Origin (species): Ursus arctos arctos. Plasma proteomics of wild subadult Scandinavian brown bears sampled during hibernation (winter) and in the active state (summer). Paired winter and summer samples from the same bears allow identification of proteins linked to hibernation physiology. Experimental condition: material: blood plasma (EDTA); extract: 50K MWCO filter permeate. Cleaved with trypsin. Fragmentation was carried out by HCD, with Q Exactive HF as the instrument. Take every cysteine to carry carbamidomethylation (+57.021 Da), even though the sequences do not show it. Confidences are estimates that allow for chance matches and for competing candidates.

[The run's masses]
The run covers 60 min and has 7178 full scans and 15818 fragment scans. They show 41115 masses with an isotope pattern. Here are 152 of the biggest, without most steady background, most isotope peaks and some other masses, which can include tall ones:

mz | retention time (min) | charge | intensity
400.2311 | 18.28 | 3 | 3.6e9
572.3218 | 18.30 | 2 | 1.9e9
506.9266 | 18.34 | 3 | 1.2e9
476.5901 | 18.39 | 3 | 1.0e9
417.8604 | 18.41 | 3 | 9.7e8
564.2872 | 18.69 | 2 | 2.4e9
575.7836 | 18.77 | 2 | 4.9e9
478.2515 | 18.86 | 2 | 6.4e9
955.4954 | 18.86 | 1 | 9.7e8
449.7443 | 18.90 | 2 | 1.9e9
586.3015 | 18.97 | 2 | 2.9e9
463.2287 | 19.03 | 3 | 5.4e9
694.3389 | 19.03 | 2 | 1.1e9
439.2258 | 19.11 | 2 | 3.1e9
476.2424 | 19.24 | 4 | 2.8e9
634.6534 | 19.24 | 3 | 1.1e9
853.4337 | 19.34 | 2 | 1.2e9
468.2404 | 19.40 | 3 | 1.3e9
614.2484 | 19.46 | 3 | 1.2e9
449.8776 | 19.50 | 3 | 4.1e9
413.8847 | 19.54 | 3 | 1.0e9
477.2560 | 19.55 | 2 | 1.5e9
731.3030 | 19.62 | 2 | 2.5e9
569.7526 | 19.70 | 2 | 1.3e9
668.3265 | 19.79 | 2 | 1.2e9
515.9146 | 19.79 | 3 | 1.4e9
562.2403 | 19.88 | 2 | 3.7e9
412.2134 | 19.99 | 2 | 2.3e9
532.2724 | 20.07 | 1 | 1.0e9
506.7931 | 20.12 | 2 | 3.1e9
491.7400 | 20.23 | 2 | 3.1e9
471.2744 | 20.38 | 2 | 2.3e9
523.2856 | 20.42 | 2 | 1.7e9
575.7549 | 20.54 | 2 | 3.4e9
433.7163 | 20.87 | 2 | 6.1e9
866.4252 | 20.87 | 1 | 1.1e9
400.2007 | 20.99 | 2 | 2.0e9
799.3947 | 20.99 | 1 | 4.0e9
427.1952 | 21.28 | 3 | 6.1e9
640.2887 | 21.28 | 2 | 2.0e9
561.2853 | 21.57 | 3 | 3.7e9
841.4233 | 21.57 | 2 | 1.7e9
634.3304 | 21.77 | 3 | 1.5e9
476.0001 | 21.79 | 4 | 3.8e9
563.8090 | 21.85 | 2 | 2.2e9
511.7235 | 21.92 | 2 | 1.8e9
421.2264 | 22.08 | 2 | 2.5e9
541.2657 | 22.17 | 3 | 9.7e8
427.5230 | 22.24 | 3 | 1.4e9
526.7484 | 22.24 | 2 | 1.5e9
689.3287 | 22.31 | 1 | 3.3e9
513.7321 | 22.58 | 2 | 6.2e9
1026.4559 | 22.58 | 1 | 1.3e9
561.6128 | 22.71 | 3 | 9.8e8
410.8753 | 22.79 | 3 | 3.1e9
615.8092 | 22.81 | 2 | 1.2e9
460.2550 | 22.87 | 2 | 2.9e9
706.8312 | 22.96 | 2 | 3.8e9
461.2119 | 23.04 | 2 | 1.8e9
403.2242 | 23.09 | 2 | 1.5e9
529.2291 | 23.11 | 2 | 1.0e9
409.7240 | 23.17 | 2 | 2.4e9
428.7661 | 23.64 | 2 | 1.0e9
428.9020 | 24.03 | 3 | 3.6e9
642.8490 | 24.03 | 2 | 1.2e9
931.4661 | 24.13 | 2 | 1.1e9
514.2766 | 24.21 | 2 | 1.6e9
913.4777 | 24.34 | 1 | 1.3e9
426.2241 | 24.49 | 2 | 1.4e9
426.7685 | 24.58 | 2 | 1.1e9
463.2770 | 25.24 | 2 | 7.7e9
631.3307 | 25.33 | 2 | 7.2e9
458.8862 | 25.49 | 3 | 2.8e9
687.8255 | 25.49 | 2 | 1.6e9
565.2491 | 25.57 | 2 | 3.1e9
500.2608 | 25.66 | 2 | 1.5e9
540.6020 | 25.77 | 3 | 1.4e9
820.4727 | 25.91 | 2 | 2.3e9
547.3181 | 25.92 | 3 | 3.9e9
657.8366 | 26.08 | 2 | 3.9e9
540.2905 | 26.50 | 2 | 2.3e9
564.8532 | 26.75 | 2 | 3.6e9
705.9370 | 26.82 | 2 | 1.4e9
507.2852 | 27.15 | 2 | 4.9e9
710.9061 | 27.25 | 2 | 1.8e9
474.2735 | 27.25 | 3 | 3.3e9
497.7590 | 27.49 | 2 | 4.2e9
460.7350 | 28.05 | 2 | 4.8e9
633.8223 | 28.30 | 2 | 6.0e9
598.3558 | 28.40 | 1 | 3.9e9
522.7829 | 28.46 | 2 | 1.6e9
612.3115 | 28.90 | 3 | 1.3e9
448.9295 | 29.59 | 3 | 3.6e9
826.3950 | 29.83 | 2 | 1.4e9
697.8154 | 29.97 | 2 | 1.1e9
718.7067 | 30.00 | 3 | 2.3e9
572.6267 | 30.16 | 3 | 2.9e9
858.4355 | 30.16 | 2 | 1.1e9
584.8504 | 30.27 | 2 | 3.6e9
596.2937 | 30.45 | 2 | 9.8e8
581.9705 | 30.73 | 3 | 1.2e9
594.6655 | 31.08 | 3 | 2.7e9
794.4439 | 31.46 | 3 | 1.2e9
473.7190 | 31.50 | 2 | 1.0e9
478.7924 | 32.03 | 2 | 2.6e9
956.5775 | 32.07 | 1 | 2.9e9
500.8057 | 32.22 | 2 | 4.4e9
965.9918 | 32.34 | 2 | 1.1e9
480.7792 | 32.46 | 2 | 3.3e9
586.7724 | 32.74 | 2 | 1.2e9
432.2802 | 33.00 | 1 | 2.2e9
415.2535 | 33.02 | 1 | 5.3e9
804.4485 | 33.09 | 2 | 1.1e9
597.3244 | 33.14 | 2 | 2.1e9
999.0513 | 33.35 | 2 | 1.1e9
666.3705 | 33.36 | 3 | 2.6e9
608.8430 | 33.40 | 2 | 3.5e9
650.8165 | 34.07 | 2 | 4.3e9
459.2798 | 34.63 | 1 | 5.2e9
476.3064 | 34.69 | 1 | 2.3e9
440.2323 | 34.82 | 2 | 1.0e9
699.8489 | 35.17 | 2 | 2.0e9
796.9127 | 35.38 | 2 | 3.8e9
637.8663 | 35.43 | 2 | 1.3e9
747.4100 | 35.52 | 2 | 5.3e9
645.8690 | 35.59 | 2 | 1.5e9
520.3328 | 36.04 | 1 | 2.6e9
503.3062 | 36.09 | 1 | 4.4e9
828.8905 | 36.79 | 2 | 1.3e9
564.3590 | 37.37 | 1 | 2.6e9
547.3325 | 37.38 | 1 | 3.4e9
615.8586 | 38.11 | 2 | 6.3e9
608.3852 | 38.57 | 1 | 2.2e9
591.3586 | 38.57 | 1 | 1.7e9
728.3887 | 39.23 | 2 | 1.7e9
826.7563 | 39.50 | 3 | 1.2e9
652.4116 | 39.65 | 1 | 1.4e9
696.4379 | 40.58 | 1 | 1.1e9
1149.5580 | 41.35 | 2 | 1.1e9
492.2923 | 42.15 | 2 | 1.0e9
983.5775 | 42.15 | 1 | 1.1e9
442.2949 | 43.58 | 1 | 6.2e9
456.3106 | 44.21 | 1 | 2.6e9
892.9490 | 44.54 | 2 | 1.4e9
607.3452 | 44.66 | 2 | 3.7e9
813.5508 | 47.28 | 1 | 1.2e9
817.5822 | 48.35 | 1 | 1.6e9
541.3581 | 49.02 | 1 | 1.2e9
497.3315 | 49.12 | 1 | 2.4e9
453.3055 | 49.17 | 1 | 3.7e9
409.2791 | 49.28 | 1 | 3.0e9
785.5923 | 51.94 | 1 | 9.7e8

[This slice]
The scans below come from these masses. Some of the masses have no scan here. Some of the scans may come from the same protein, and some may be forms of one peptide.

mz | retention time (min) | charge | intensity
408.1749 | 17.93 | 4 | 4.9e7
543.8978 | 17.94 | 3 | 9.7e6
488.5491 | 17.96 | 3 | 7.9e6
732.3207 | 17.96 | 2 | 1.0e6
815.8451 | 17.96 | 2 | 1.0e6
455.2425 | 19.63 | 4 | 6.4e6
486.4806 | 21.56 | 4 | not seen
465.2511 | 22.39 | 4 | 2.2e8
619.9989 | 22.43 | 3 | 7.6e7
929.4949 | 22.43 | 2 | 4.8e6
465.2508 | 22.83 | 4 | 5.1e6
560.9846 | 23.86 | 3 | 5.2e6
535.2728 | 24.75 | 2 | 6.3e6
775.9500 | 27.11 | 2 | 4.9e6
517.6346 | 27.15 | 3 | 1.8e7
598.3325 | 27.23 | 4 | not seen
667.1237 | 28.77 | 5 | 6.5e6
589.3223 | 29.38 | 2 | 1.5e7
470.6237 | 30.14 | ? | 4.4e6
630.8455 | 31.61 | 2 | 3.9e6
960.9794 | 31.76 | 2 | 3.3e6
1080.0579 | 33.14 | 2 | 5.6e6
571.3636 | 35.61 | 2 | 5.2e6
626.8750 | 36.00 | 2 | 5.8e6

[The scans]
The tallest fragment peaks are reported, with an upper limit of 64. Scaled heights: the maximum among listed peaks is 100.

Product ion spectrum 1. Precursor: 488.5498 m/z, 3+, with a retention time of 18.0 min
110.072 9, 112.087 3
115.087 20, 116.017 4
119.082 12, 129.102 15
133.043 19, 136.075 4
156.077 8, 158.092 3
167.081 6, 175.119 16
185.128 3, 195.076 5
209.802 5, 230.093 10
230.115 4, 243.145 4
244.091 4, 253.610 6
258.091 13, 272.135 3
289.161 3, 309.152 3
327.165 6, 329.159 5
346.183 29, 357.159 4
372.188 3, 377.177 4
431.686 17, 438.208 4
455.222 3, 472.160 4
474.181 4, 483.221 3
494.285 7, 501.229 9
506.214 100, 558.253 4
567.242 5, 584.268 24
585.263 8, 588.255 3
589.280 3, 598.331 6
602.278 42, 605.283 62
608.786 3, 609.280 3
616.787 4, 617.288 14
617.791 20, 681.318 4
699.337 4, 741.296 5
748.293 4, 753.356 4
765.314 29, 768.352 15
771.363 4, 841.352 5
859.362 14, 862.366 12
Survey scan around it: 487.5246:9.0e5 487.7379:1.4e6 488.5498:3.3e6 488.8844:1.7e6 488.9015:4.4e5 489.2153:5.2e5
Fragment ions: 175.119 [y(1)], 289.161 [y(2)], 346.183 [y(3)], 506.214 [y(4)], 253.610 [y(4)^2+], 605.283 [y(5)], 765.314 [y(6)], 862.366 [y(7)], 431.686 [y(7)^2+], 243.145 [b(2)], 372.188 [b(3)], 501.229 [b(4)], 602.278 [b(5)], 699.337 [b(6)], 859.362 [b(7)], 158.092 [y(1)-NH3], 272.135 [y(2)-NH3], 329.159 [y(3)-NH3], 748.293 [y(6)-NH3], 483.221 [b(4)-H2O], 584.268 [b(5)-H2O], 681.318 [b(6)-H2O], 841.352 [b(7)-H2O], 244.091 [int(NE)], 258.091 [int(PC)], 357.159 [int(PCV)], 474.181 [int(NEET)], 112.087 [immonium R-NH3], 133.043 [immonium C(cam)]
Best candidate: KNEETPCVCGNR
Estimated confidence: 99%
Protein: Pregnancy zone protein-like (LOC103669182, A0A8M1H324, Ursus maritimus)

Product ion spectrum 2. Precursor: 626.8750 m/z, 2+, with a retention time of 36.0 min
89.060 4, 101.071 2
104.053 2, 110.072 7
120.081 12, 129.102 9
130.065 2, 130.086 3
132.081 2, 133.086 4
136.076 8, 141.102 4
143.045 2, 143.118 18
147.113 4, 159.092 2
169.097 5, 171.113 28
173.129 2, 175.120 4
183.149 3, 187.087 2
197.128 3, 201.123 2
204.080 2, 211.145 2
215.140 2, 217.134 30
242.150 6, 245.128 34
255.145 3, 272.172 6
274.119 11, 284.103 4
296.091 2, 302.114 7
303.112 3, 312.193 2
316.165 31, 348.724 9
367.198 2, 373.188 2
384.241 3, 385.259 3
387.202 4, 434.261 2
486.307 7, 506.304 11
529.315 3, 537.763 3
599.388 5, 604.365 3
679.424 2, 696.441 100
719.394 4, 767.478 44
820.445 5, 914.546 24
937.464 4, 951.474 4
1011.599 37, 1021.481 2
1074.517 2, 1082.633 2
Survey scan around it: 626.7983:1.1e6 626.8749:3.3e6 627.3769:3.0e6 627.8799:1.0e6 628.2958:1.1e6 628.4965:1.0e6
Fragment ions: none made
Best candidate: no confident match

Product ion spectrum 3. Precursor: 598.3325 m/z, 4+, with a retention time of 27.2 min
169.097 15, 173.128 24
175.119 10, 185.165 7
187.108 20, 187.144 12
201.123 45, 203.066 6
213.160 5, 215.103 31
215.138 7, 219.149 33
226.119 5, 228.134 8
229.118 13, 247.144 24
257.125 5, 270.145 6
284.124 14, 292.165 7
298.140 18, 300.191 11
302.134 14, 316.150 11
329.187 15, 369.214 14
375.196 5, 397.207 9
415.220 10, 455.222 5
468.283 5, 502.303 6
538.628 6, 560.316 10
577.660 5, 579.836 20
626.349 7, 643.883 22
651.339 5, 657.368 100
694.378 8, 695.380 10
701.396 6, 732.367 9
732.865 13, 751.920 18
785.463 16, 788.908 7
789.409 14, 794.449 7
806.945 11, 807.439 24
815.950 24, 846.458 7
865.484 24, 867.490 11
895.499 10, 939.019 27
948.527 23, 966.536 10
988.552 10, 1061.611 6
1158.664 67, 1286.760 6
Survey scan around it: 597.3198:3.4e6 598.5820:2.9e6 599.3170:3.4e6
Fragment ions: 175.119 [y(1)], 560.316 [y(5)], 657.368 [y(6)], 329.187 [y(6)^2+], 785.463 [y(7)], 948.527 [y(8)], 1061.611 [y(9)], 1158.664 [y(10)], 579.836 [y(10)^2+], 1286.760 [y(11)], 643.883 [y(11)^2+], 701.396 [y(12)^2+], 751.920 [y(13)^2+], 815.950 [y(14)^2+], 865.484 [y(15)^2+], 939.019 [y(16)^2+], 626.349 [y(16)^3+], 988.552 [y(17)^2+], 215.103 [b(2)], 302.134 [b(3)], 415.220 [b(4)], 806.945 [y(14)-H2O^2+], 807.439 [y(14)-NH3^2+], 284.124 [b(3)-H2O], 397.207 [b(4)-H2O], 187.108 [a(2)], 173.128 [int(SL-CO)], 185.165 [int(LV-CO)], 201.123 [int(SL)], 203.066 [int(DS)], 213.160 [int(LV)], 219.149 [int(VF-CO)], 228.134 [int(VQ)], 247.144 [int(VF)], 292.165 [int(YK)], 298.140 [int(DSL-H2O)], 300.191 [int(SLV)], 316.150 [int(DSL)], 502.303 [int(KPIY)]
Best candidate: VDSLVFVQTDKPIYKPGQTVR
Estimated confidence: 99%
Protein: Pregnancy zone protein-like (LOC103669182, A0A8M1H324, Ursus maritimus)

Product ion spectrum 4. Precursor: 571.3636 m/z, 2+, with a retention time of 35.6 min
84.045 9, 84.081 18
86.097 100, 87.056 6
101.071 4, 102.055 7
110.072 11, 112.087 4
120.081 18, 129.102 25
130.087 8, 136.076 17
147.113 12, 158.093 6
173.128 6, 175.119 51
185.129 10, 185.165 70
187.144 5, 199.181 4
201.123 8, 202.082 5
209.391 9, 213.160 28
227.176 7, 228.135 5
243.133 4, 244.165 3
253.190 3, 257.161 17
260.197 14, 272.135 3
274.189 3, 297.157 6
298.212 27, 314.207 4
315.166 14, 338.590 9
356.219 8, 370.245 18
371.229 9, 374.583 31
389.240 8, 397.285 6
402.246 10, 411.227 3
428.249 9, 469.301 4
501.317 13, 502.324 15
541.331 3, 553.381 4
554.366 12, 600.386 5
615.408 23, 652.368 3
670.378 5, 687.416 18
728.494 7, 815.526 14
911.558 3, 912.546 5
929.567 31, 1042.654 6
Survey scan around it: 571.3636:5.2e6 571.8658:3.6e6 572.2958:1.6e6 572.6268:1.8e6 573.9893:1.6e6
Fragment ions: 147.113 [y(1)], 260.197 [y(2)], 389.240 [y(3)], 502.324 [y(4)], 615.408 [y(5)], 728.494 [y(6)], 815.526 [y(7)], 929.567 [y(8)], 1042.654 [y(9)], 213.160 [b(2)], 129.102 [y(1)-H2O], 130.087 [y(1)-NH3], 371.229 [y(3)-H2O], 911.558 [y(8)-H2O], 912.546 [y(8)-NH3], 185.165 [a(2)], 173.128 [int(SI-CO)], 199.181 [int(IL-CO)], 201.123 [int(SI)], 202.082 [int(NS)], 227.176 [int(IL)], 228.135 [int(LN)], 243.133 [int(LE)], 297.157 [int(LNS-H2O)], 314.207 [int(SIL)], 315.166 [int(LNS)], 356.219 [int(LLE)], 428.249 [int(LNSI)], 469.301 [int(ILLE)], 84.045 [immonium E-H2O], 84.081 [immonium K-NH3], 86.097 [immonium L/I], 87.056 [immonium N], 102.055 [immonium E]
Best candidate: VLNSILLELK
Estimated confidence: 99%
Protein: Angiotensinogen (AGT, A0A384BZZ9, Ursus maritimus)

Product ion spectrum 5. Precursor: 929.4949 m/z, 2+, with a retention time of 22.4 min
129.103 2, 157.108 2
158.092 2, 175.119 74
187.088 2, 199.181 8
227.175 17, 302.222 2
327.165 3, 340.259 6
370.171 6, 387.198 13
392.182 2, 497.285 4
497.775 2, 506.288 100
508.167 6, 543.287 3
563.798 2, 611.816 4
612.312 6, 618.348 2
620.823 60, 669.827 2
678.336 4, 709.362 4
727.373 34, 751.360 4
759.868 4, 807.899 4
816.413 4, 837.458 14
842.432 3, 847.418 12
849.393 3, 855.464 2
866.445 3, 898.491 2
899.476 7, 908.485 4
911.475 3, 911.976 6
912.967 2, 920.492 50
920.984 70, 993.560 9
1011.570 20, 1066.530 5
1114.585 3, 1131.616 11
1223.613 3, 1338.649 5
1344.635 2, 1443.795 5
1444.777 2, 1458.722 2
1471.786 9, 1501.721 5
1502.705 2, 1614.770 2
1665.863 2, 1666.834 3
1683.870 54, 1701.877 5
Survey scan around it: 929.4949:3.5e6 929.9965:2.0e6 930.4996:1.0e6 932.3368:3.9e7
Fragment ions: 175.119 [y(1)], 387.198 [y(3)], 543.287 [y(5)], 727.373 [y(7)], 1011.570 [y(9)], 506.288 [y(9)^2+], 563.798 [y(10)^2+], 620.823 [y(11)^2+], 678.336 [y(12)^2+], 759.868 [y(13)^2+], 816.413 [y(14)^2+], 227.175 [b(2)], 340.259 [b(3)], 618.348 [b(5)], 847.418 [b(7)], 1131.616 [b(9)], 1471.786 [b(13)], 1683.870 [b(15)], 842.432 [b(15)^2+], 157.108 [y(1)-H2O], 158.092 [y(1)-NH3], 370.171 [y(3)-NH3], 612.312 [y(6)-H2O], 709.362 [y(7)-H2O], 866.445 [y(8)-NH3], 993.560 [y(9)-H2O], 497.285 [y(9)-H2O^2+], 497.775 [y(9)-NH3^2+], 1223.613 [y(11)-NH3], 611.816 [y(11)-H2O^2+], 1338.649 [y(12)-NH3], 669.827 [y(12)-NH3^2+], 751.360 [y(13)-NH3^2+], 807.899 [y(14)-NH3^2+], 1114.585 [b(9)-NH3], 1665.863 [b(15)-H2O], 1666.834 [b(15)-NH3], 199.181 [a(2)], 1443.795 [a(13)], 920.492 [precursor-H2O^2+], 920.984 [precursor-NH3^2+], 392.182 [int(IYD)], 508.167 [int(YDND)]
Best candidate: LLIYDNDKRPSGVPDR
Estimated confidence: 99%
Protein: Ig-like domain-containing protein (A0A452QHI1, Ursus americanus)

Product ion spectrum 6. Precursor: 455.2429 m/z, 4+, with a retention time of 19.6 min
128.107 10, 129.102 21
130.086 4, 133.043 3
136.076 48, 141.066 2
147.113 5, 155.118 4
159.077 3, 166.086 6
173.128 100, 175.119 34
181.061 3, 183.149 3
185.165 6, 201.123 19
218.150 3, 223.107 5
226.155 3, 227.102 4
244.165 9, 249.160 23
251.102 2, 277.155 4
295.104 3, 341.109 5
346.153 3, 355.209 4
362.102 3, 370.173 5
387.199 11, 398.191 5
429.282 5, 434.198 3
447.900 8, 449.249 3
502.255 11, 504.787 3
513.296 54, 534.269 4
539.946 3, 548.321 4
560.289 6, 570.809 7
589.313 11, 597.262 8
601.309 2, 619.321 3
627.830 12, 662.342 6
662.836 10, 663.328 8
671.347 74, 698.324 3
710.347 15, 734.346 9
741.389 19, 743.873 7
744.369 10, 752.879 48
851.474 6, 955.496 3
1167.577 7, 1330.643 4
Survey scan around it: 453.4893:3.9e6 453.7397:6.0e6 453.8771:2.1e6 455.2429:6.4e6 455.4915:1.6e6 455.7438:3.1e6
Fragment ions: 175.119 [y(1)], 387.199 [y(3)], 741.389 [y(7)], 449.249 [y(8)^2+], 513.296 [y(9)^2+], 627.830 [y(11)^2+], 671.347 [y(12)^2+], 447.900 [y(12)^3+], 752.879 [y(13)^2+], 502.255 [y(13)^3+], 539.946 [y(14)^3+], 201.123 [b(2)], 370.173 [y(3)-NH3], 504.787 [y(9)-NH3^2+], 619.321 [y(11)-NH3^2+], 662.342 [y(12)-H2O^2+], 662.836 [y(12)-NH3^2+], 743.873 [y(13)-H2O^2+], 744.369 [y(13)-NH3^2+], 173.128 [a(2)], 223.107 [int(YS-CO)], 249.160 [int(IY-CO)], 251.102 [int(YS)], 277.155 [int(IY)], 136.076 [immonium Y]
Best candidate: TVIYSS(fo)NKRPSGIPDR
Estimated confidence: 85%
Protein: Ig-like domain-containing protein (A0A452RJH1, Ursus americanus)

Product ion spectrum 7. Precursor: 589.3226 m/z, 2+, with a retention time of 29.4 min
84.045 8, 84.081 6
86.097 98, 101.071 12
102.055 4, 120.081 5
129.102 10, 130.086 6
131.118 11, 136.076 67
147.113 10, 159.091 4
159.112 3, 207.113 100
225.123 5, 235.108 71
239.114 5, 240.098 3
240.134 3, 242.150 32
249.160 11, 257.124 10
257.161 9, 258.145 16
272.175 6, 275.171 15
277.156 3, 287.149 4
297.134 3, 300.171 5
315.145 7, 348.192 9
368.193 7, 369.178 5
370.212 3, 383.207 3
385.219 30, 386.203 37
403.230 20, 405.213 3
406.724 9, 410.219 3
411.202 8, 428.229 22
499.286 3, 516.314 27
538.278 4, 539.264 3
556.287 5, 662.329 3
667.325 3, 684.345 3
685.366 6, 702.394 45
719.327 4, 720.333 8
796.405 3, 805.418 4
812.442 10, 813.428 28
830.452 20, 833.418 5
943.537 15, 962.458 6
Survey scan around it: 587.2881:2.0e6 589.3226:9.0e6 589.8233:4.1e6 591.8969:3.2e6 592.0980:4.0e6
Fragment ions: 147.113 [y(1)], 275.171 [y(2)], 403.230 [y(3)], 516.314 [y(4)], 702.394 [y(5)], 830.452 [y(6)], 943.537 [y(7)], 235.108 [b(2)], 348.192 [b(3)], 662.329 [b(5)], 129.102 [y(1)-H2O], 130.086 [y(1)-NH3], 257.161 [y(2)-H2O], 258.145 [y(2)-NH3], 385.219 [y(3)-H2O], 386.203 [y(3)-NH3], 499.286 [y(4)-NH3], 685.366 [y(5)-NH3], 813.428 [y(6)-NH3], 207.113 [a(2)], 242.150 [int(LQ)], 249.160 [int(YL-CO)], 257.124 [int(QQ)], 272.175 [int(WI-CO)], 277.156 [int(YL)], 287.149 [int(QW-CO)], 300.171 [int(WI)], 315.145 [int(QW)], 370.212 [int(IQQ)], 405.213 [int(YLQ)], 428.229 [int(LQW)], 556.287 [int(QWIQ)], 84.045 [immonium Q-NH3], 84.081 [immonium K-NH3], 86.097 [immonium L/I], 101.071 [immonium Q], 136.076 [immonium Y], 159.091 [immonium W]
Best candidate: AYLQWIQQK
Estimated confidence: 75%

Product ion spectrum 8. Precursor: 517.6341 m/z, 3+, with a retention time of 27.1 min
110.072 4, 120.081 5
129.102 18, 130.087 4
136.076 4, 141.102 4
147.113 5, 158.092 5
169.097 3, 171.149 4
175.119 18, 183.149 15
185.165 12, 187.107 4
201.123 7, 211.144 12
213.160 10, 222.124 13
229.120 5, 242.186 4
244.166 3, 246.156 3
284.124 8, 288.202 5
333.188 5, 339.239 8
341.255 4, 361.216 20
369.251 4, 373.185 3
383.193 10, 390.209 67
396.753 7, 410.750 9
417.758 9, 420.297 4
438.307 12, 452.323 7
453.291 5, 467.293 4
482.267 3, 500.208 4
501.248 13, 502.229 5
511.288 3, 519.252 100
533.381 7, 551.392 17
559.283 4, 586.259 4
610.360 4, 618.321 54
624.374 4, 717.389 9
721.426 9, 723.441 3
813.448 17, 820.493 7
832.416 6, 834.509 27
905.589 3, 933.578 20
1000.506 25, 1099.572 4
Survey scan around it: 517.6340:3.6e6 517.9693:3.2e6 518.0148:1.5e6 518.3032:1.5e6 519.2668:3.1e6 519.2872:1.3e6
Fragment ions: 175.119 [y(1)], 246.156 [y(2)], 333.188 [y(3)], 390.209 [y(4)], 519.252 [y(5)], 618.321 [y(6)], 717.389 [y(7)], 832.416 [y(8)], 1000.506 [y(10)], 1099.572 [y(11)], 211.144 [b(2)], 452.323 [b(4)], 551.392 [b(5)], 834.509 [b(8)], 417.758 [b(8)^2+], 933.578 [b(9)], 467.293 [b(9)^2+], 158.092 [y(1)-NH3], 373.185 [y(4)-NH3], 502.229 [y(5)-NH3], 533.381 [b(5)-H2O], 183.149 [a(2)], 141.102 [int(PA-CO)], 169.097 [int(PA)], 201.123 [int(VE-CO)], 229.120 [int(VE)], 242.186 [int(LK)], 284.124 [int(PAD)], 339.239 [int(PLK)], 341.255 [int(LKV)], 383.193 [int(VPAD)], 438.307 [int(PLKV)]
Best candidate: LPLKVPADVVEGSAR
Estimated confidence: 99%
Protein: Pregnancy zone protein-like (LOC103669182, A0A8M1H324, Ursus maritimus)

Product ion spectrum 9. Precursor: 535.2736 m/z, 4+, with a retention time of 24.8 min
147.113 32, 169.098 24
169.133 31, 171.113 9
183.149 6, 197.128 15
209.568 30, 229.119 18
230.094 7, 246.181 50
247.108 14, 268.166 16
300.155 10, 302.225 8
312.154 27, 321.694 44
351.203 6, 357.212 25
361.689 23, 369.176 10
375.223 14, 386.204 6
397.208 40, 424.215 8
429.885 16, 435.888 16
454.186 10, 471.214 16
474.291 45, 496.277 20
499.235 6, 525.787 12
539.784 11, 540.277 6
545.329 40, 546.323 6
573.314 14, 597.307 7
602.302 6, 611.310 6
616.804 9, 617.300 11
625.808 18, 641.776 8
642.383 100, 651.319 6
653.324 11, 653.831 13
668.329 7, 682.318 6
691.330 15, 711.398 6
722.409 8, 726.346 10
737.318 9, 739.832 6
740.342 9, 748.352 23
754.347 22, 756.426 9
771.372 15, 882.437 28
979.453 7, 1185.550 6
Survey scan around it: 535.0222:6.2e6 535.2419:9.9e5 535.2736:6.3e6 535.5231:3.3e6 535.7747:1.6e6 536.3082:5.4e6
Fragment ions: 147.113 [y(1)], 246.181 [y(2)], 375.223 [y(3)], 474.291 [y(4)], 545.329 [y(5)], 642.383 [y(6)], 321.694 [y(6)^2+], 756.426 [y(7)], 471.214 [b(4)], 754.347 [b(6)], 882.437 [b(7)], 539.784 [b(9)^2+], 625.808 [b(11)^2+], 691.330 [b(12)^2+], 748.352 [b(13)^2+], 499.235 [b(13)^3+], 357.212 [y(3)-H2O], 454.186 [b(4)-NH3], 737.318 [b(6)-NH3], 616.804 [b(11)-H2O^2+], 617.300 [b(11)-NH3^2+], 682.318 [b(12)-H2O^2+], 739.832 [b(13)-NH3^2+], 230.094 [a(2)], 726.346 [a(6)], 169.098 [int(PA)], 169.133 [int(PV-CO)], 171.113 [int(AV)], 197.128 [int(PV)], 229.119 [int(VE)], 268.166 [int(PAV)], 300.155 [int(AVE)], 312.154 [int(PVN(deam))], 369.176 [int(PVN(deam)G)], 397.208 [int(PAVE)], 496.277 [int(PAVEV)], 722.409 [int(PGRPWK)]
Best candidate: CPGRPWKPVN(deam)GMNPAVEVK as its M+1 isotope
Estimated confidence: 90%
Protein: Thiol proteinase inhibitor (KNG1, A0A384D9F9, Ursus maritimus)

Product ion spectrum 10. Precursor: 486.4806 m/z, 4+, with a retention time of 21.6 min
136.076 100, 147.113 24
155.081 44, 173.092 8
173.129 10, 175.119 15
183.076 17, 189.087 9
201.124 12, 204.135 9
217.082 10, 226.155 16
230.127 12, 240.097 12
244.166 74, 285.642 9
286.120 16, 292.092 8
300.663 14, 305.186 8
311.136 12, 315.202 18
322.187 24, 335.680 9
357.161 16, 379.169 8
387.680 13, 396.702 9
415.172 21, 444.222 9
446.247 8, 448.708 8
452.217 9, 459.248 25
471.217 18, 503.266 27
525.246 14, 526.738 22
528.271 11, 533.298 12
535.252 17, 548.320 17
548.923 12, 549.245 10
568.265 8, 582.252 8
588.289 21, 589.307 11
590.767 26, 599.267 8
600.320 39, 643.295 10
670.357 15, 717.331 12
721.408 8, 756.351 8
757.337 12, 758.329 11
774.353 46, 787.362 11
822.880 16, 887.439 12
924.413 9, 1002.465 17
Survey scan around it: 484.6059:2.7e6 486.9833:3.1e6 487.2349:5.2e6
Fragment ions: 147.113 [y(1)], 244.166 [y(2)], 315.202 [y(3)], 446.247 [y(4)], 503.266 [y(5)], 600.320 [y(6)], 300.663 [y(6)^2+], 415.172 [b(3)], 924.413 [b(7)], 526.738 [b(8)^2+], 590.767 [b(9)^2+], 226.155 [y(2)-H2O], 1002.465 [y(9)-NH3], 582.252 [b(9)-NH3^2+], 286.120 [int(PGM)], 357.161 [int(PGMA)], 136.076 [immonium Y]
Best candidate: YNHVSWHQQYPGMAPK
Estimated confidence: 75%

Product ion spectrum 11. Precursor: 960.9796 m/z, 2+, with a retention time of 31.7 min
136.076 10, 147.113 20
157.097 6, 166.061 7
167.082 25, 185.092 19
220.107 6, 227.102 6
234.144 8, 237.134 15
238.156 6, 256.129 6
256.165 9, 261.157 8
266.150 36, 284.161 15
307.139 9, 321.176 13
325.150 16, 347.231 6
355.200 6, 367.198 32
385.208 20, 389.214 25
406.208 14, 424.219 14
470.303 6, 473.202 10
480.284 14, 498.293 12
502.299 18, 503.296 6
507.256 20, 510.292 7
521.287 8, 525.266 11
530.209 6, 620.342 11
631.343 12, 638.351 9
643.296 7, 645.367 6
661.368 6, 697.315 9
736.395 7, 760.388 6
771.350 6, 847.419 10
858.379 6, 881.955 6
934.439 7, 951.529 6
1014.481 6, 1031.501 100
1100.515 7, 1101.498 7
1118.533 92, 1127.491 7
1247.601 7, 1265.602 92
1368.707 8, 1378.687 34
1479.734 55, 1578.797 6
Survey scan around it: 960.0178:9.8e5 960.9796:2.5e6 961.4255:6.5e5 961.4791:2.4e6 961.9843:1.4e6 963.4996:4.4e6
Fragment ions: 147.113 [y(1)], 261.157 [y(2)], 389.214 [y(4)], 502.299 [y(5)], 631.343 [y(6)], 760.388 [y(7)], 847.419 [y(8)], 934.439 [y(9)], 1031.501 [y(10)], 1118.533 [y(11)], 1265.602 [y(12)], 1378.687 [y(13)], 1479.734 [y(14)], 1578.797 [y(15)], 881.955 [y(17)^2+], 256.129 [b(3)], 1014.481 [y(10)-NH3], 1100.515 [y(11)-H2O], 1101.498 [y(11)-NH3], 1247.601 [y(12)-H2O], 325.150 [b(4)-H2O], 424.219 [b(5)-H2O], 525.266 [b(6)-H2O], 638.351 [b(7)-H2O], 157.097 [int(PS-CO)], 167.082 [int(PS-H2O)], 185.092 [int(PS)], 266.150 [int(PSV-H2O)], 284.161 [int(PSV)], 355.200 [int(APSV)], 385.208 [int(PSVT)], 498.293 [int(PSVTL)], 530.209 [int(PSSEE)], 643.296 [int(PSSEEL)]
Best candidate: SAPSVTLFSPSSEELGANK
Estimated confidence: 75%

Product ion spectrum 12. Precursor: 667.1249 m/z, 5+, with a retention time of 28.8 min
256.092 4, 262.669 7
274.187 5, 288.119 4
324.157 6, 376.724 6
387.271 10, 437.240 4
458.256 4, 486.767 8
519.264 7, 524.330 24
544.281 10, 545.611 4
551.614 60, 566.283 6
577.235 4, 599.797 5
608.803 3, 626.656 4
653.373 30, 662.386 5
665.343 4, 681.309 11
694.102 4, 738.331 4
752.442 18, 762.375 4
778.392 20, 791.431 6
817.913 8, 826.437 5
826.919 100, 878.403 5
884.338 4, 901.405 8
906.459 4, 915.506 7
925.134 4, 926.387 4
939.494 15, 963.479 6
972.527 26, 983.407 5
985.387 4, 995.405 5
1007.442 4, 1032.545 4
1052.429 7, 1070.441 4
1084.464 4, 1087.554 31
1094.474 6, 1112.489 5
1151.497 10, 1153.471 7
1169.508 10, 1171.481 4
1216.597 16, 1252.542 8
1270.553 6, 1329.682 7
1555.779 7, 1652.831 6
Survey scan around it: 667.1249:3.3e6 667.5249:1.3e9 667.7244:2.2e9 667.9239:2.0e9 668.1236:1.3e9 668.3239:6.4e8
Fragment ions: none made
Best candidate: unknown

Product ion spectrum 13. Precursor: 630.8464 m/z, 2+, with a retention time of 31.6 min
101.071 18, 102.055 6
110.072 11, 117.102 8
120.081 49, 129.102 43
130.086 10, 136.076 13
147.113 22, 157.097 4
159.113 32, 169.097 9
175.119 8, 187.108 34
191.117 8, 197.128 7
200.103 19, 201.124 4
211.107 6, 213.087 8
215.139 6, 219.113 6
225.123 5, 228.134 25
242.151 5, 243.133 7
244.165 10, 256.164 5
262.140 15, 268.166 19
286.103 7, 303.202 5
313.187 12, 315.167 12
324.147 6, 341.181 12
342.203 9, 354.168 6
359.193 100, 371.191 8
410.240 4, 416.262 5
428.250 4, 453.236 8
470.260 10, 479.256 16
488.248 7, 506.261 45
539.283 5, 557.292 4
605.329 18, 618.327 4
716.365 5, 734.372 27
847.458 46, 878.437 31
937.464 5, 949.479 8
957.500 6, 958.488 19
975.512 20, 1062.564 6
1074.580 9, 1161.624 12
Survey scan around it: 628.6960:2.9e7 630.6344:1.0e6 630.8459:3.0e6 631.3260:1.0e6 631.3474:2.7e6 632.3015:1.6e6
Fragment ions: 147.113 [y(1)], 262.140 [y(2)], 359.193 [y(3)], 506.261 [y(4)], 605.329 [y(5)], 734.372 [y(6)], 847.458 [y(7)], 975.512 [y(8)], 1074.580 [y(9)], 1161.624 [y(10)], 187.108 [b(2)], 129.102 [y(1)-H2O], 130.086 [y(1)-NH3], 341.181 [y(3)-H2O], 488.248 [y(4)-H2O], 716.365 [y(6)-H2O], 957.500 [y(8)-H2O], 958.488 [y(8)-NH3], 479.256 [y(8)-H2O^2+], 169.097 [b(2)-H2O], 268.166 [b(3)-H2O], 159.113 [a(2)], 213.087 [int(PD)], 215.139 [int(LE-CO)], 225.123 [int(LE-H2O)], 228.134 [int(VQ)], 242.151 [int(QL)], 243.133 [int(LE)], 315.167 [int(SVQ)], 342.203 [int(LEV)], 371.191 [int(QLE)], 428.250 [int(SVQL)], 470.260 [int(VQLE)], 101.071 [immonium Q], 102.055 [immonium E], 120.081 [immonium F]
Best candidate: VSVQLEVFPDK
Estimated confidence: 99%
Protein: Pregnancy zone protein-like (LOC103669182, A0A8M1H324, Ursus maritimus)

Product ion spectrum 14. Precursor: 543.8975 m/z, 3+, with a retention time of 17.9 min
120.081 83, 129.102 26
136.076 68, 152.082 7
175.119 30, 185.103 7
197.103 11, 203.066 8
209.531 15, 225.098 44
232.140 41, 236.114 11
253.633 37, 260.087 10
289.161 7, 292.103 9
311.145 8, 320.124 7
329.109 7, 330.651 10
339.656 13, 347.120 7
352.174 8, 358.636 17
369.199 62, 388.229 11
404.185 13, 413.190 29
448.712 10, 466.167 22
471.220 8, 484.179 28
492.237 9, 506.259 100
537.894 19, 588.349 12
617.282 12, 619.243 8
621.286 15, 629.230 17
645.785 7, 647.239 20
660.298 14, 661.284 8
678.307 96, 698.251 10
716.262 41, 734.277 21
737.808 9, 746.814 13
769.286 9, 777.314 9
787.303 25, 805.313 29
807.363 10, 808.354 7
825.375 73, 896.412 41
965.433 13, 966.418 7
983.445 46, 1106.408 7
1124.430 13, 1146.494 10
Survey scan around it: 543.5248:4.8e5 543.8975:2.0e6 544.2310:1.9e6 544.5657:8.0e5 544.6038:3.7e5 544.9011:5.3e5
Fragment ions: 175.119 [y(1)], 232.140 [y(2)], 369.199 [y(3)], 185.103 [y(3)^2+], 506.259 [y(4)], 253.633 [y(4)^2+], 621.286 [y(5)], 311.145 [y(5)^2+], 678.307 [y(6)], 339.656 [y(6)^2+], 825.375 [y(7)], 413.190 [y(7)^2+], 896.412 [y(8)], 448.712 [y(8)^2+], 983.445 [y(9)], 645.785 [y(12)^2+], 746.814 [y(14)^2+], 225.098 [b(2)], 484.179 [b(5)], 647.239 [b(6)], 734.277 [b(7)], 805.313 [b(8)], 1124.430 [b(11)], 352.174 [y(3)-NH3], 660.298 [y(6)-H2O], 661.284 [y(6)-NH3], 330.651 [y(6)-H2O^2+], 807.363 [y(7)-H2O], 808.354 [y(7)-NH3], 404.185 [y(7)-H2O^2+], 965.433 [y(9)-H2O], 966.418 [y(9)-NH3], 737.808 [y(14)-H2O^2+], 466.167 [b(5)-H2O], 629.230 [b(6)-H2O], 716.262 [b(7)-H2O], 358.636 [b(7)-H2O^2+], 787.303 [b(8)-H2O], 1106.408 [b(11)-H2O], 197.103 [a(2)], 619.243 [a(6)], 777.314 [a(8)], 537.894 [precursor-H2O^3+], 203.066 [int(SD)], 260.087 [int(SDG)], 320.124 [int(FGD)], 347.120 [int(SDGS)], 120.081 [immonium F], 136.076 [immonium Y]
Best candidate: HSDGSYSAFGDHHGR
Estimated confidence: 99%
Protein: Pregnancy zone protein-like (LOC103669182, A0A8M1H324, Ursus maritimus)

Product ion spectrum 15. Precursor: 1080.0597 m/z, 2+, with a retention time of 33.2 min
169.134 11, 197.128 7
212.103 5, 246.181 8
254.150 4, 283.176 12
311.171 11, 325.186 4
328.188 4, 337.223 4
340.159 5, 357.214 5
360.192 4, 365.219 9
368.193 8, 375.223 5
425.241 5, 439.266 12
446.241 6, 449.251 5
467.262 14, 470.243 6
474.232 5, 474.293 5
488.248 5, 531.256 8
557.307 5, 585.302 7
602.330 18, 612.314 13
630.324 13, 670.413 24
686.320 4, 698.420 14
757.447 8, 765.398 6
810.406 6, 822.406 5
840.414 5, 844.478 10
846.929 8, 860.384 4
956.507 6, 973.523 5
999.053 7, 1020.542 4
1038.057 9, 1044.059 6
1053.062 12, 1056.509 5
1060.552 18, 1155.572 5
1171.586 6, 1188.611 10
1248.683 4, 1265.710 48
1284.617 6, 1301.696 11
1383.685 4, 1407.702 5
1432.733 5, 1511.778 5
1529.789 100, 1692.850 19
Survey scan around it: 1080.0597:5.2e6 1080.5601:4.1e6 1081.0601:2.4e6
Fragment ions: 246.181 [y(2)], 375.223 [y(3)], 474.293 [y(4)], 670.413 [y(6)], 757.447 [y(7)], 844.478 [y(8)], 973.523 [y(9)], 1060.552 [y(10)], 1188.611 [y(11)], 1301.696 [y(12)], 1432.733 [y(13)], 1529.789 [y(14)], 765.398 [y(14)^2+], 1692.850 [y(15)], 846.929 [y(15)^2+], 368.193 [b(5)], 467.262 [b(6)], 630.324 [b(7)], 357.214 [y(3)-H2O], 1171.586 [y(11)-NH3], 1511.778 [y(14)-H2O], 449.251 [b(6)-H2O], 612.314 [b(7)-H2O], 840.414 [b(9)-H2O], 439.266 [a(6)], 602.330 [a(7)], 169.134 [int(PV-CO)], 197.128 [int(PV)], 212.103 [int(GGP)], 254.150 [int(GPV)], 311.171 [int(VGGP)], 328.188 [int(VVE)], 360.192 [int(PVY)], 425.241 [int(PVVE)], 470.243 [int(PMLQ)], 686.320 [int(PMLQSE)]
Best candidate: GVGGPVYPMLQSESSPVVEVK
Estimated confidence: 99%
Protein: Pregnancy zone protein-like (LOC103669182, A0A8M1H324, Ursus maritimus)

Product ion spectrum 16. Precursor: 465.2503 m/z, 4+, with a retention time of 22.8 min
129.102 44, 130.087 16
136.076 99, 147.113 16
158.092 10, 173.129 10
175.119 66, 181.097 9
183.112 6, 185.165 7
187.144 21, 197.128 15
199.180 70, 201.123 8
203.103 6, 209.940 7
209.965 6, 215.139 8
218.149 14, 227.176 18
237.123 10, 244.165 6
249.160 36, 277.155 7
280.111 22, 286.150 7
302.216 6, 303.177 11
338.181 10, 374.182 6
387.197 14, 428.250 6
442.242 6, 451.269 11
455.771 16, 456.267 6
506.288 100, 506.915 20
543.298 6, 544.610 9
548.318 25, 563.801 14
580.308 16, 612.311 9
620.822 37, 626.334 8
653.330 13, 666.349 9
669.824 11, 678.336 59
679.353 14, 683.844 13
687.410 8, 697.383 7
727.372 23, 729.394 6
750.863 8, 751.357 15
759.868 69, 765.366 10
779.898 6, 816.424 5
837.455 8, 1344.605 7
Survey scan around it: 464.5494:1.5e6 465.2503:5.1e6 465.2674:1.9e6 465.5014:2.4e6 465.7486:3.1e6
The same neutral mass as scan 5, in a different charge state and at about the same time. Recurring here: scan 5's y(1), y(3), y(7), y(9)^2+, y(10)^2+, y(11)^2+, y(12)^2+ and y(13)^2+.
Fragment ions: 175.119 [y(1)], 387.197 [y(3)], 727.372 [y(7)], 442.242 [y(8)^2+], 506.288 [y(9)^2+], 563.801 [y(10)^2+], 620.822 [y(11)^2+], 678.336 [y(12)^2+], 759.868 [y(13)^2+], 506.915 [y(13)^3+], 544.610 [y(14)^3+], 227.176 [b(2)], 158.092 [y(1)-NH3], 612.311 [y(6)-H2O], 669.824 [y(12)-NH3^2+], 750.863 [y(13)-H2O^2+], 751.357 [y(13)-NH3^2+], 199.180 [a(2)], 197.128 [int(VP)], 249.160 [int(IY-CO)], 277.155 [int(IY)], 136.076 [immonium Y]
Best candidate: LLIYDNDKRPSGVPDR
Estimated confidence: 99%
Protein: Ig-like domain-containing protein (A0A452QHI1, Ursus americanus)

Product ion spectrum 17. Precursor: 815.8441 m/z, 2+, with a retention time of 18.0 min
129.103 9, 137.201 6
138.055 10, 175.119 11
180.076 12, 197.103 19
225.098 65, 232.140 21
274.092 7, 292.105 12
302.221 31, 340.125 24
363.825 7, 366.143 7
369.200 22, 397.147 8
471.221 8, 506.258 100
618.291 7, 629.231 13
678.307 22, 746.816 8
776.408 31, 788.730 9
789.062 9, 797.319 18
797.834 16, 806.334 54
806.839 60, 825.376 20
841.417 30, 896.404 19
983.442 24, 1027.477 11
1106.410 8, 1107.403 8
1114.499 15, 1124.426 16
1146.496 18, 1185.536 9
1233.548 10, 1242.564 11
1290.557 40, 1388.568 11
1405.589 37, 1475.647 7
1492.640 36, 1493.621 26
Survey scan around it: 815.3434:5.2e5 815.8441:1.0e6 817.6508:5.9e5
Fragment ions: 175.119 [y(1)], 232.140 [y(2)], 369.200 [y(3)], 506.258 [y(4)], 678.307 [y(6)], 825.376 [y(7)], 896.404 [y(8)], 983.442 [y(9)], 1146.496 [y(10)], 1233.548 [y(11)], 1290.557 [y(12)], 1405.589 [y(13)], 746.816 [y(14)^2+], 225.098 [b(2)], 340.125 [b(3)], 397.147 [b(4)], 1124.426 [b(11)], 1388.568 [y(13)-NH3], 629.231 [b(6)-H2O], 1106.410 [b(11)-H2O], 197.103 [a(2)], 806.334 [precursor-H2O^2+], 806.839 [precursor-NH3^2+]
Best candidate: HSDGSYSAFGDHHGR as its M+1 isotope
Estimated confidence: 99%
Protein: Pregnancy zone protein-like (LOC103669182, A0A8M1H324, Ursus maritimus)

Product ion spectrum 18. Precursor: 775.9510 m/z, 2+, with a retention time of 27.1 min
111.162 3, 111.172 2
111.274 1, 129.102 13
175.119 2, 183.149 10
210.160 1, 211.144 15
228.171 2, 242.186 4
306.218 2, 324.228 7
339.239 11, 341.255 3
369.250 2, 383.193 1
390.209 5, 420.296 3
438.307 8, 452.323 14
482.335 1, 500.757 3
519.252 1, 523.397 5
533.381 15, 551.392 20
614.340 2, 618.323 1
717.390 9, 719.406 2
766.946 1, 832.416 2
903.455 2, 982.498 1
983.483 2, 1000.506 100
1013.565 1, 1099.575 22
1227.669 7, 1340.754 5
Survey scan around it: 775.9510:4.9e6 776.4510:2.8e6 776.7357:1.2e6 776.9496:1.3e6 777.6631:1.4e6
The same neutral mass as scan 8, in a different charge state and at about the same time. Shared peaks include that scan's y(1), y(4), y(5), y(6), y(7), y(8), y(10) and y(11).
Fragment ions: 175.119 [y(1)], 390.209 [y(4)], 519.252 [y(5)], 618.323 [y(6)], 717.390 [y(7)], 832.416 [y(8)], 903.455 [y(9)], 1000.506 [y(10)], 500.757 [y(10)^2+], 1099.575 [y(11)], 1227.669 [y(12)], 614.340 [y(12)^2+], 1340.754 [y(13)], 719.406 [y(14)^2+], 211.144 [b(2)], 324.228 [b(3)], 452.323 [b(4)], 551.392 [b(5)], 982.498 [y(10)-H2O], 983.483 [y(10)-NH3], 306.218 [b(3)-H2O], 533.381 [b(5)-H2O], 183.149 [a(2)], 523.397 [a(5)], 766.946 [precursor-H2O^2+], 228.171 [int(KV)], 242.186 [int(LK)], 339.239 [int(PLK)], 341.255 [int(LKV)], 383.193 [int(VPAD)], 438.307 [int(PLKV)]
Best candidate: LPLKVPADVVEGSAR
Estimated confidence: 99%
Protein: Pregnancy zone protein-like (LOC103669182, A0A8M1H324, Ursus maritimus)

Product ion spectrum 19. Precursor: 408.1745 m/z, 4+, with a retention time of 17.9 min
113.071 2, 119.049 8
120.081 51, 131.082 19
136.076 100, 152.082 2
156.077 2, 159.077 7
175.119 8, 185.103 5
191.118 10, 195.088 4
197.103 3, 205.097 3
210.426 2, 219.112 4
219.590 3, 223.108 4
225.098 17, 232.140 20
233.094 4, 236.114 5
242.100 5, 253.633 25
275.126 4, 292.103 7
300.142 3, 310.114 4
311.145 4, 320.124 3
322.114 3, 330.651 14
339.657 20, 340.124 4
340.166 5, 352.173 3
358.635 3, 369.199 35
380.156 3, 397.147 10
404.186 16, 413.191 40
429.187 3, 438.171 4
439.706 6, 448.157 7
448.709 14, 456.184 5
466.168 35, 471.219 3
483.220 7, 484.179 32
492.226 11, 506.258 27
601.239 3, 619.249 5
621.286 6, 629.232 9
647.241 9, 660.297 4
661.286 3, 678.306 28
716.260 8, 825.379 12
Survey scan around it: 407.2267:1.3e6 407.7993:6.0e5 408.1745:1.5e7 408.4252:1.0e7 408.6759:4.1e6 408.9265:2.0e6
Same neutral mass as scan 14, at another charge and at about the same time. Recurring here: scan 14's y(4)^2+, y(5), y(5)^2+, y(6), y(6)^2+, y(7), y(7)^2+ and y(8)^2+.
Fragment ions: 175.119 [y(1)], 232.140 [y(2)], 369.199 [y(3)], 185.103 [y(3)^2+], 506.258 [y(4)], 253.633 [y(4)^2+], 621.286 [y(5)], 311.145 [y(5)^2+], 678.306 [y(6)], 339.657 [y(6)^2+], 825.379 [y(7)], 413.191 [y(7)^2+], 448.709 [y(8)^2+], 492.226 [y(9)^2+], 225.098 [b(2)], 340.124 [b(3)], 397.147 [b(4)], 484.179 [b(5)], 647.241 [b(6)], 352.173 [y(3)-NH3], 660.297 [y(6)-H2O], 661.286 [y(6)-NH3], 330.651 [y(6)-H2O^2+], 404.186 [y(7)-H2O^2+], 439.706 [y(8)-H2O^2+], 483.220 [y(9)-H2O^2+], 322.114 [b(3)-H2O], 466.168 [b(5)-H2O], 629.232 [b(6)-H2O], 716.260 [b(7)-H2O], 358.635 [b(7)-H2O^2+], 197.103 [a(2)], 456.184 [a(5)], 619.249 [a(6)], 131.082 [int(SA-CO)], 159.077 [int(SA)], 191.118 [int(AF-CO)], 195.088 [int(HG)], 205.097 [int(FG)], 219.112 [int(AF)], 275.126 [int(HH)], 310.114 [int(GDH)], 320.124 [int(FGD)], 120.081 [immonium F], 136.076 [immonium Y]
Best candidate: HSDGSYSAFGDHHGR
Estimated confidence: 99%
Protein: Pregnancy zone protein-like (LOC103669182, A0A8M1H324, Ursus maritimus)

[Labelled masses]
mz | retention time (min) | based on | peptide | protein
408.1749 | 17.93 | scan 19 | HSDGSYSAFGDHHGR | Pregnancy zone protein-like (A0A8M1H324)
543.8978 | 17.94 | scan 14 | HSDGSYSAFGDHHGR | Pregnancy zone protein-like (A0A8M1H324)
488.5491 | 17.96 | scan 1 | KNEETPCVCGNR | Pregnancy zone protein-like (A0A8M1H324)
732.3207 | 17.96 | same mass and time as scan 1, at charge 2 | KNEETPCVCGNR | Pregnancy zone protein-like (A0A8M1H324)
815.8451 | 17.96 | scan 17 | HSDGSYSAFGDHHGR as its M+1 isotope | Pregnancy zone protein-like (A0A8M1H324)
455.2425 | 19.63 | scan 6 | TVIYSS(fo)NKRPSGIPDR | Ig-like domain-containing protein (A0A452RJH1)
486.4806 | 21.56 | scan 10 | YNHVSWHQQYPGMAPK (uncertain) | -
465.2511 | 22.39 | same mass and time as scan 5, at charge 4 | LLIYDNDKRPSGVPDR | Ig-like domain-containing protein (A0A452QHI1)
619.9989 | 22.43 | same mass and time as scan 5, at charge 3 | LLIYDNDKRPSGVPDR | Ig-like domain-containing protein (A0A452QHI1)
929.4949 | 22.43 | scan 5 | LLIYDNDKRPSGVPDR | Ig-like domain-containing protein (A0A452QHI1)
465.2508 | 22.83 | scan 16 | LLIYDNDKRPSGVPDR | Ig-like domain-containing protein (A0A452QHI1)
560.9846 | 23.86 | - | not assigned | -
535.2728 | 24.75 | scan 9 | CPGRPWKPVN(deam)GMNPAVEVK as its M+1 isotope | KNG1
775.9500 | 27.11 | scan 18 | LPLKVPADVVEGSAR | Pregnancy zone protein-like (A0A8M1H324)
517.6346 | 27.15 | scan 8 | LPLKVPADVVEGSAR | Pregnancy zone protein-like (A0A8M1H324)
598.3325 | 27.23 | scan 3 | VDSLVFVQTDKPIYKPGQTVR | Pregnancy zone protein-like (A0A8M1H324)
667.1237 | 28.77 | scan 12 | not assigned | -
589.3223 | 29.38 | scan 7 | AYLQWIQQK (uncertain) | -
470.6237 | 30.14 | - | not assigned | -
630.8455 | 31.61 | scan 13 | VSVQLEVFPDK | Pregnancy zone protein-like (A0A8M1H324)
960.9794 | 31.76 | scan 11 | SAPSVTLFSPSSEELGANK (uncertain) | -
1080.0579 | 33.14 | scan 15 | GVGGPVYPMLQSESSPVVEVK | Pregnancy zone protein-like (A0A8M1H324)
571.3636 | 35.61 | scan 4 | VLNSILLELK | AGT
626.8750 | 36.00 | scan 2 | not assigned | -

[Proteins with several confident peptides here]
- Scans 1, 3, 8, 13, 14, 15, 17, 18 and 19: 6 peptides of Pregnancy zone protein-like (LOC103669182, A0A8M1H324, Ursus maritimus). These scans cover residues 122-142, 710-730, 826-836, 843-854, 933-947 and 1022-1036 of its 1478 residues.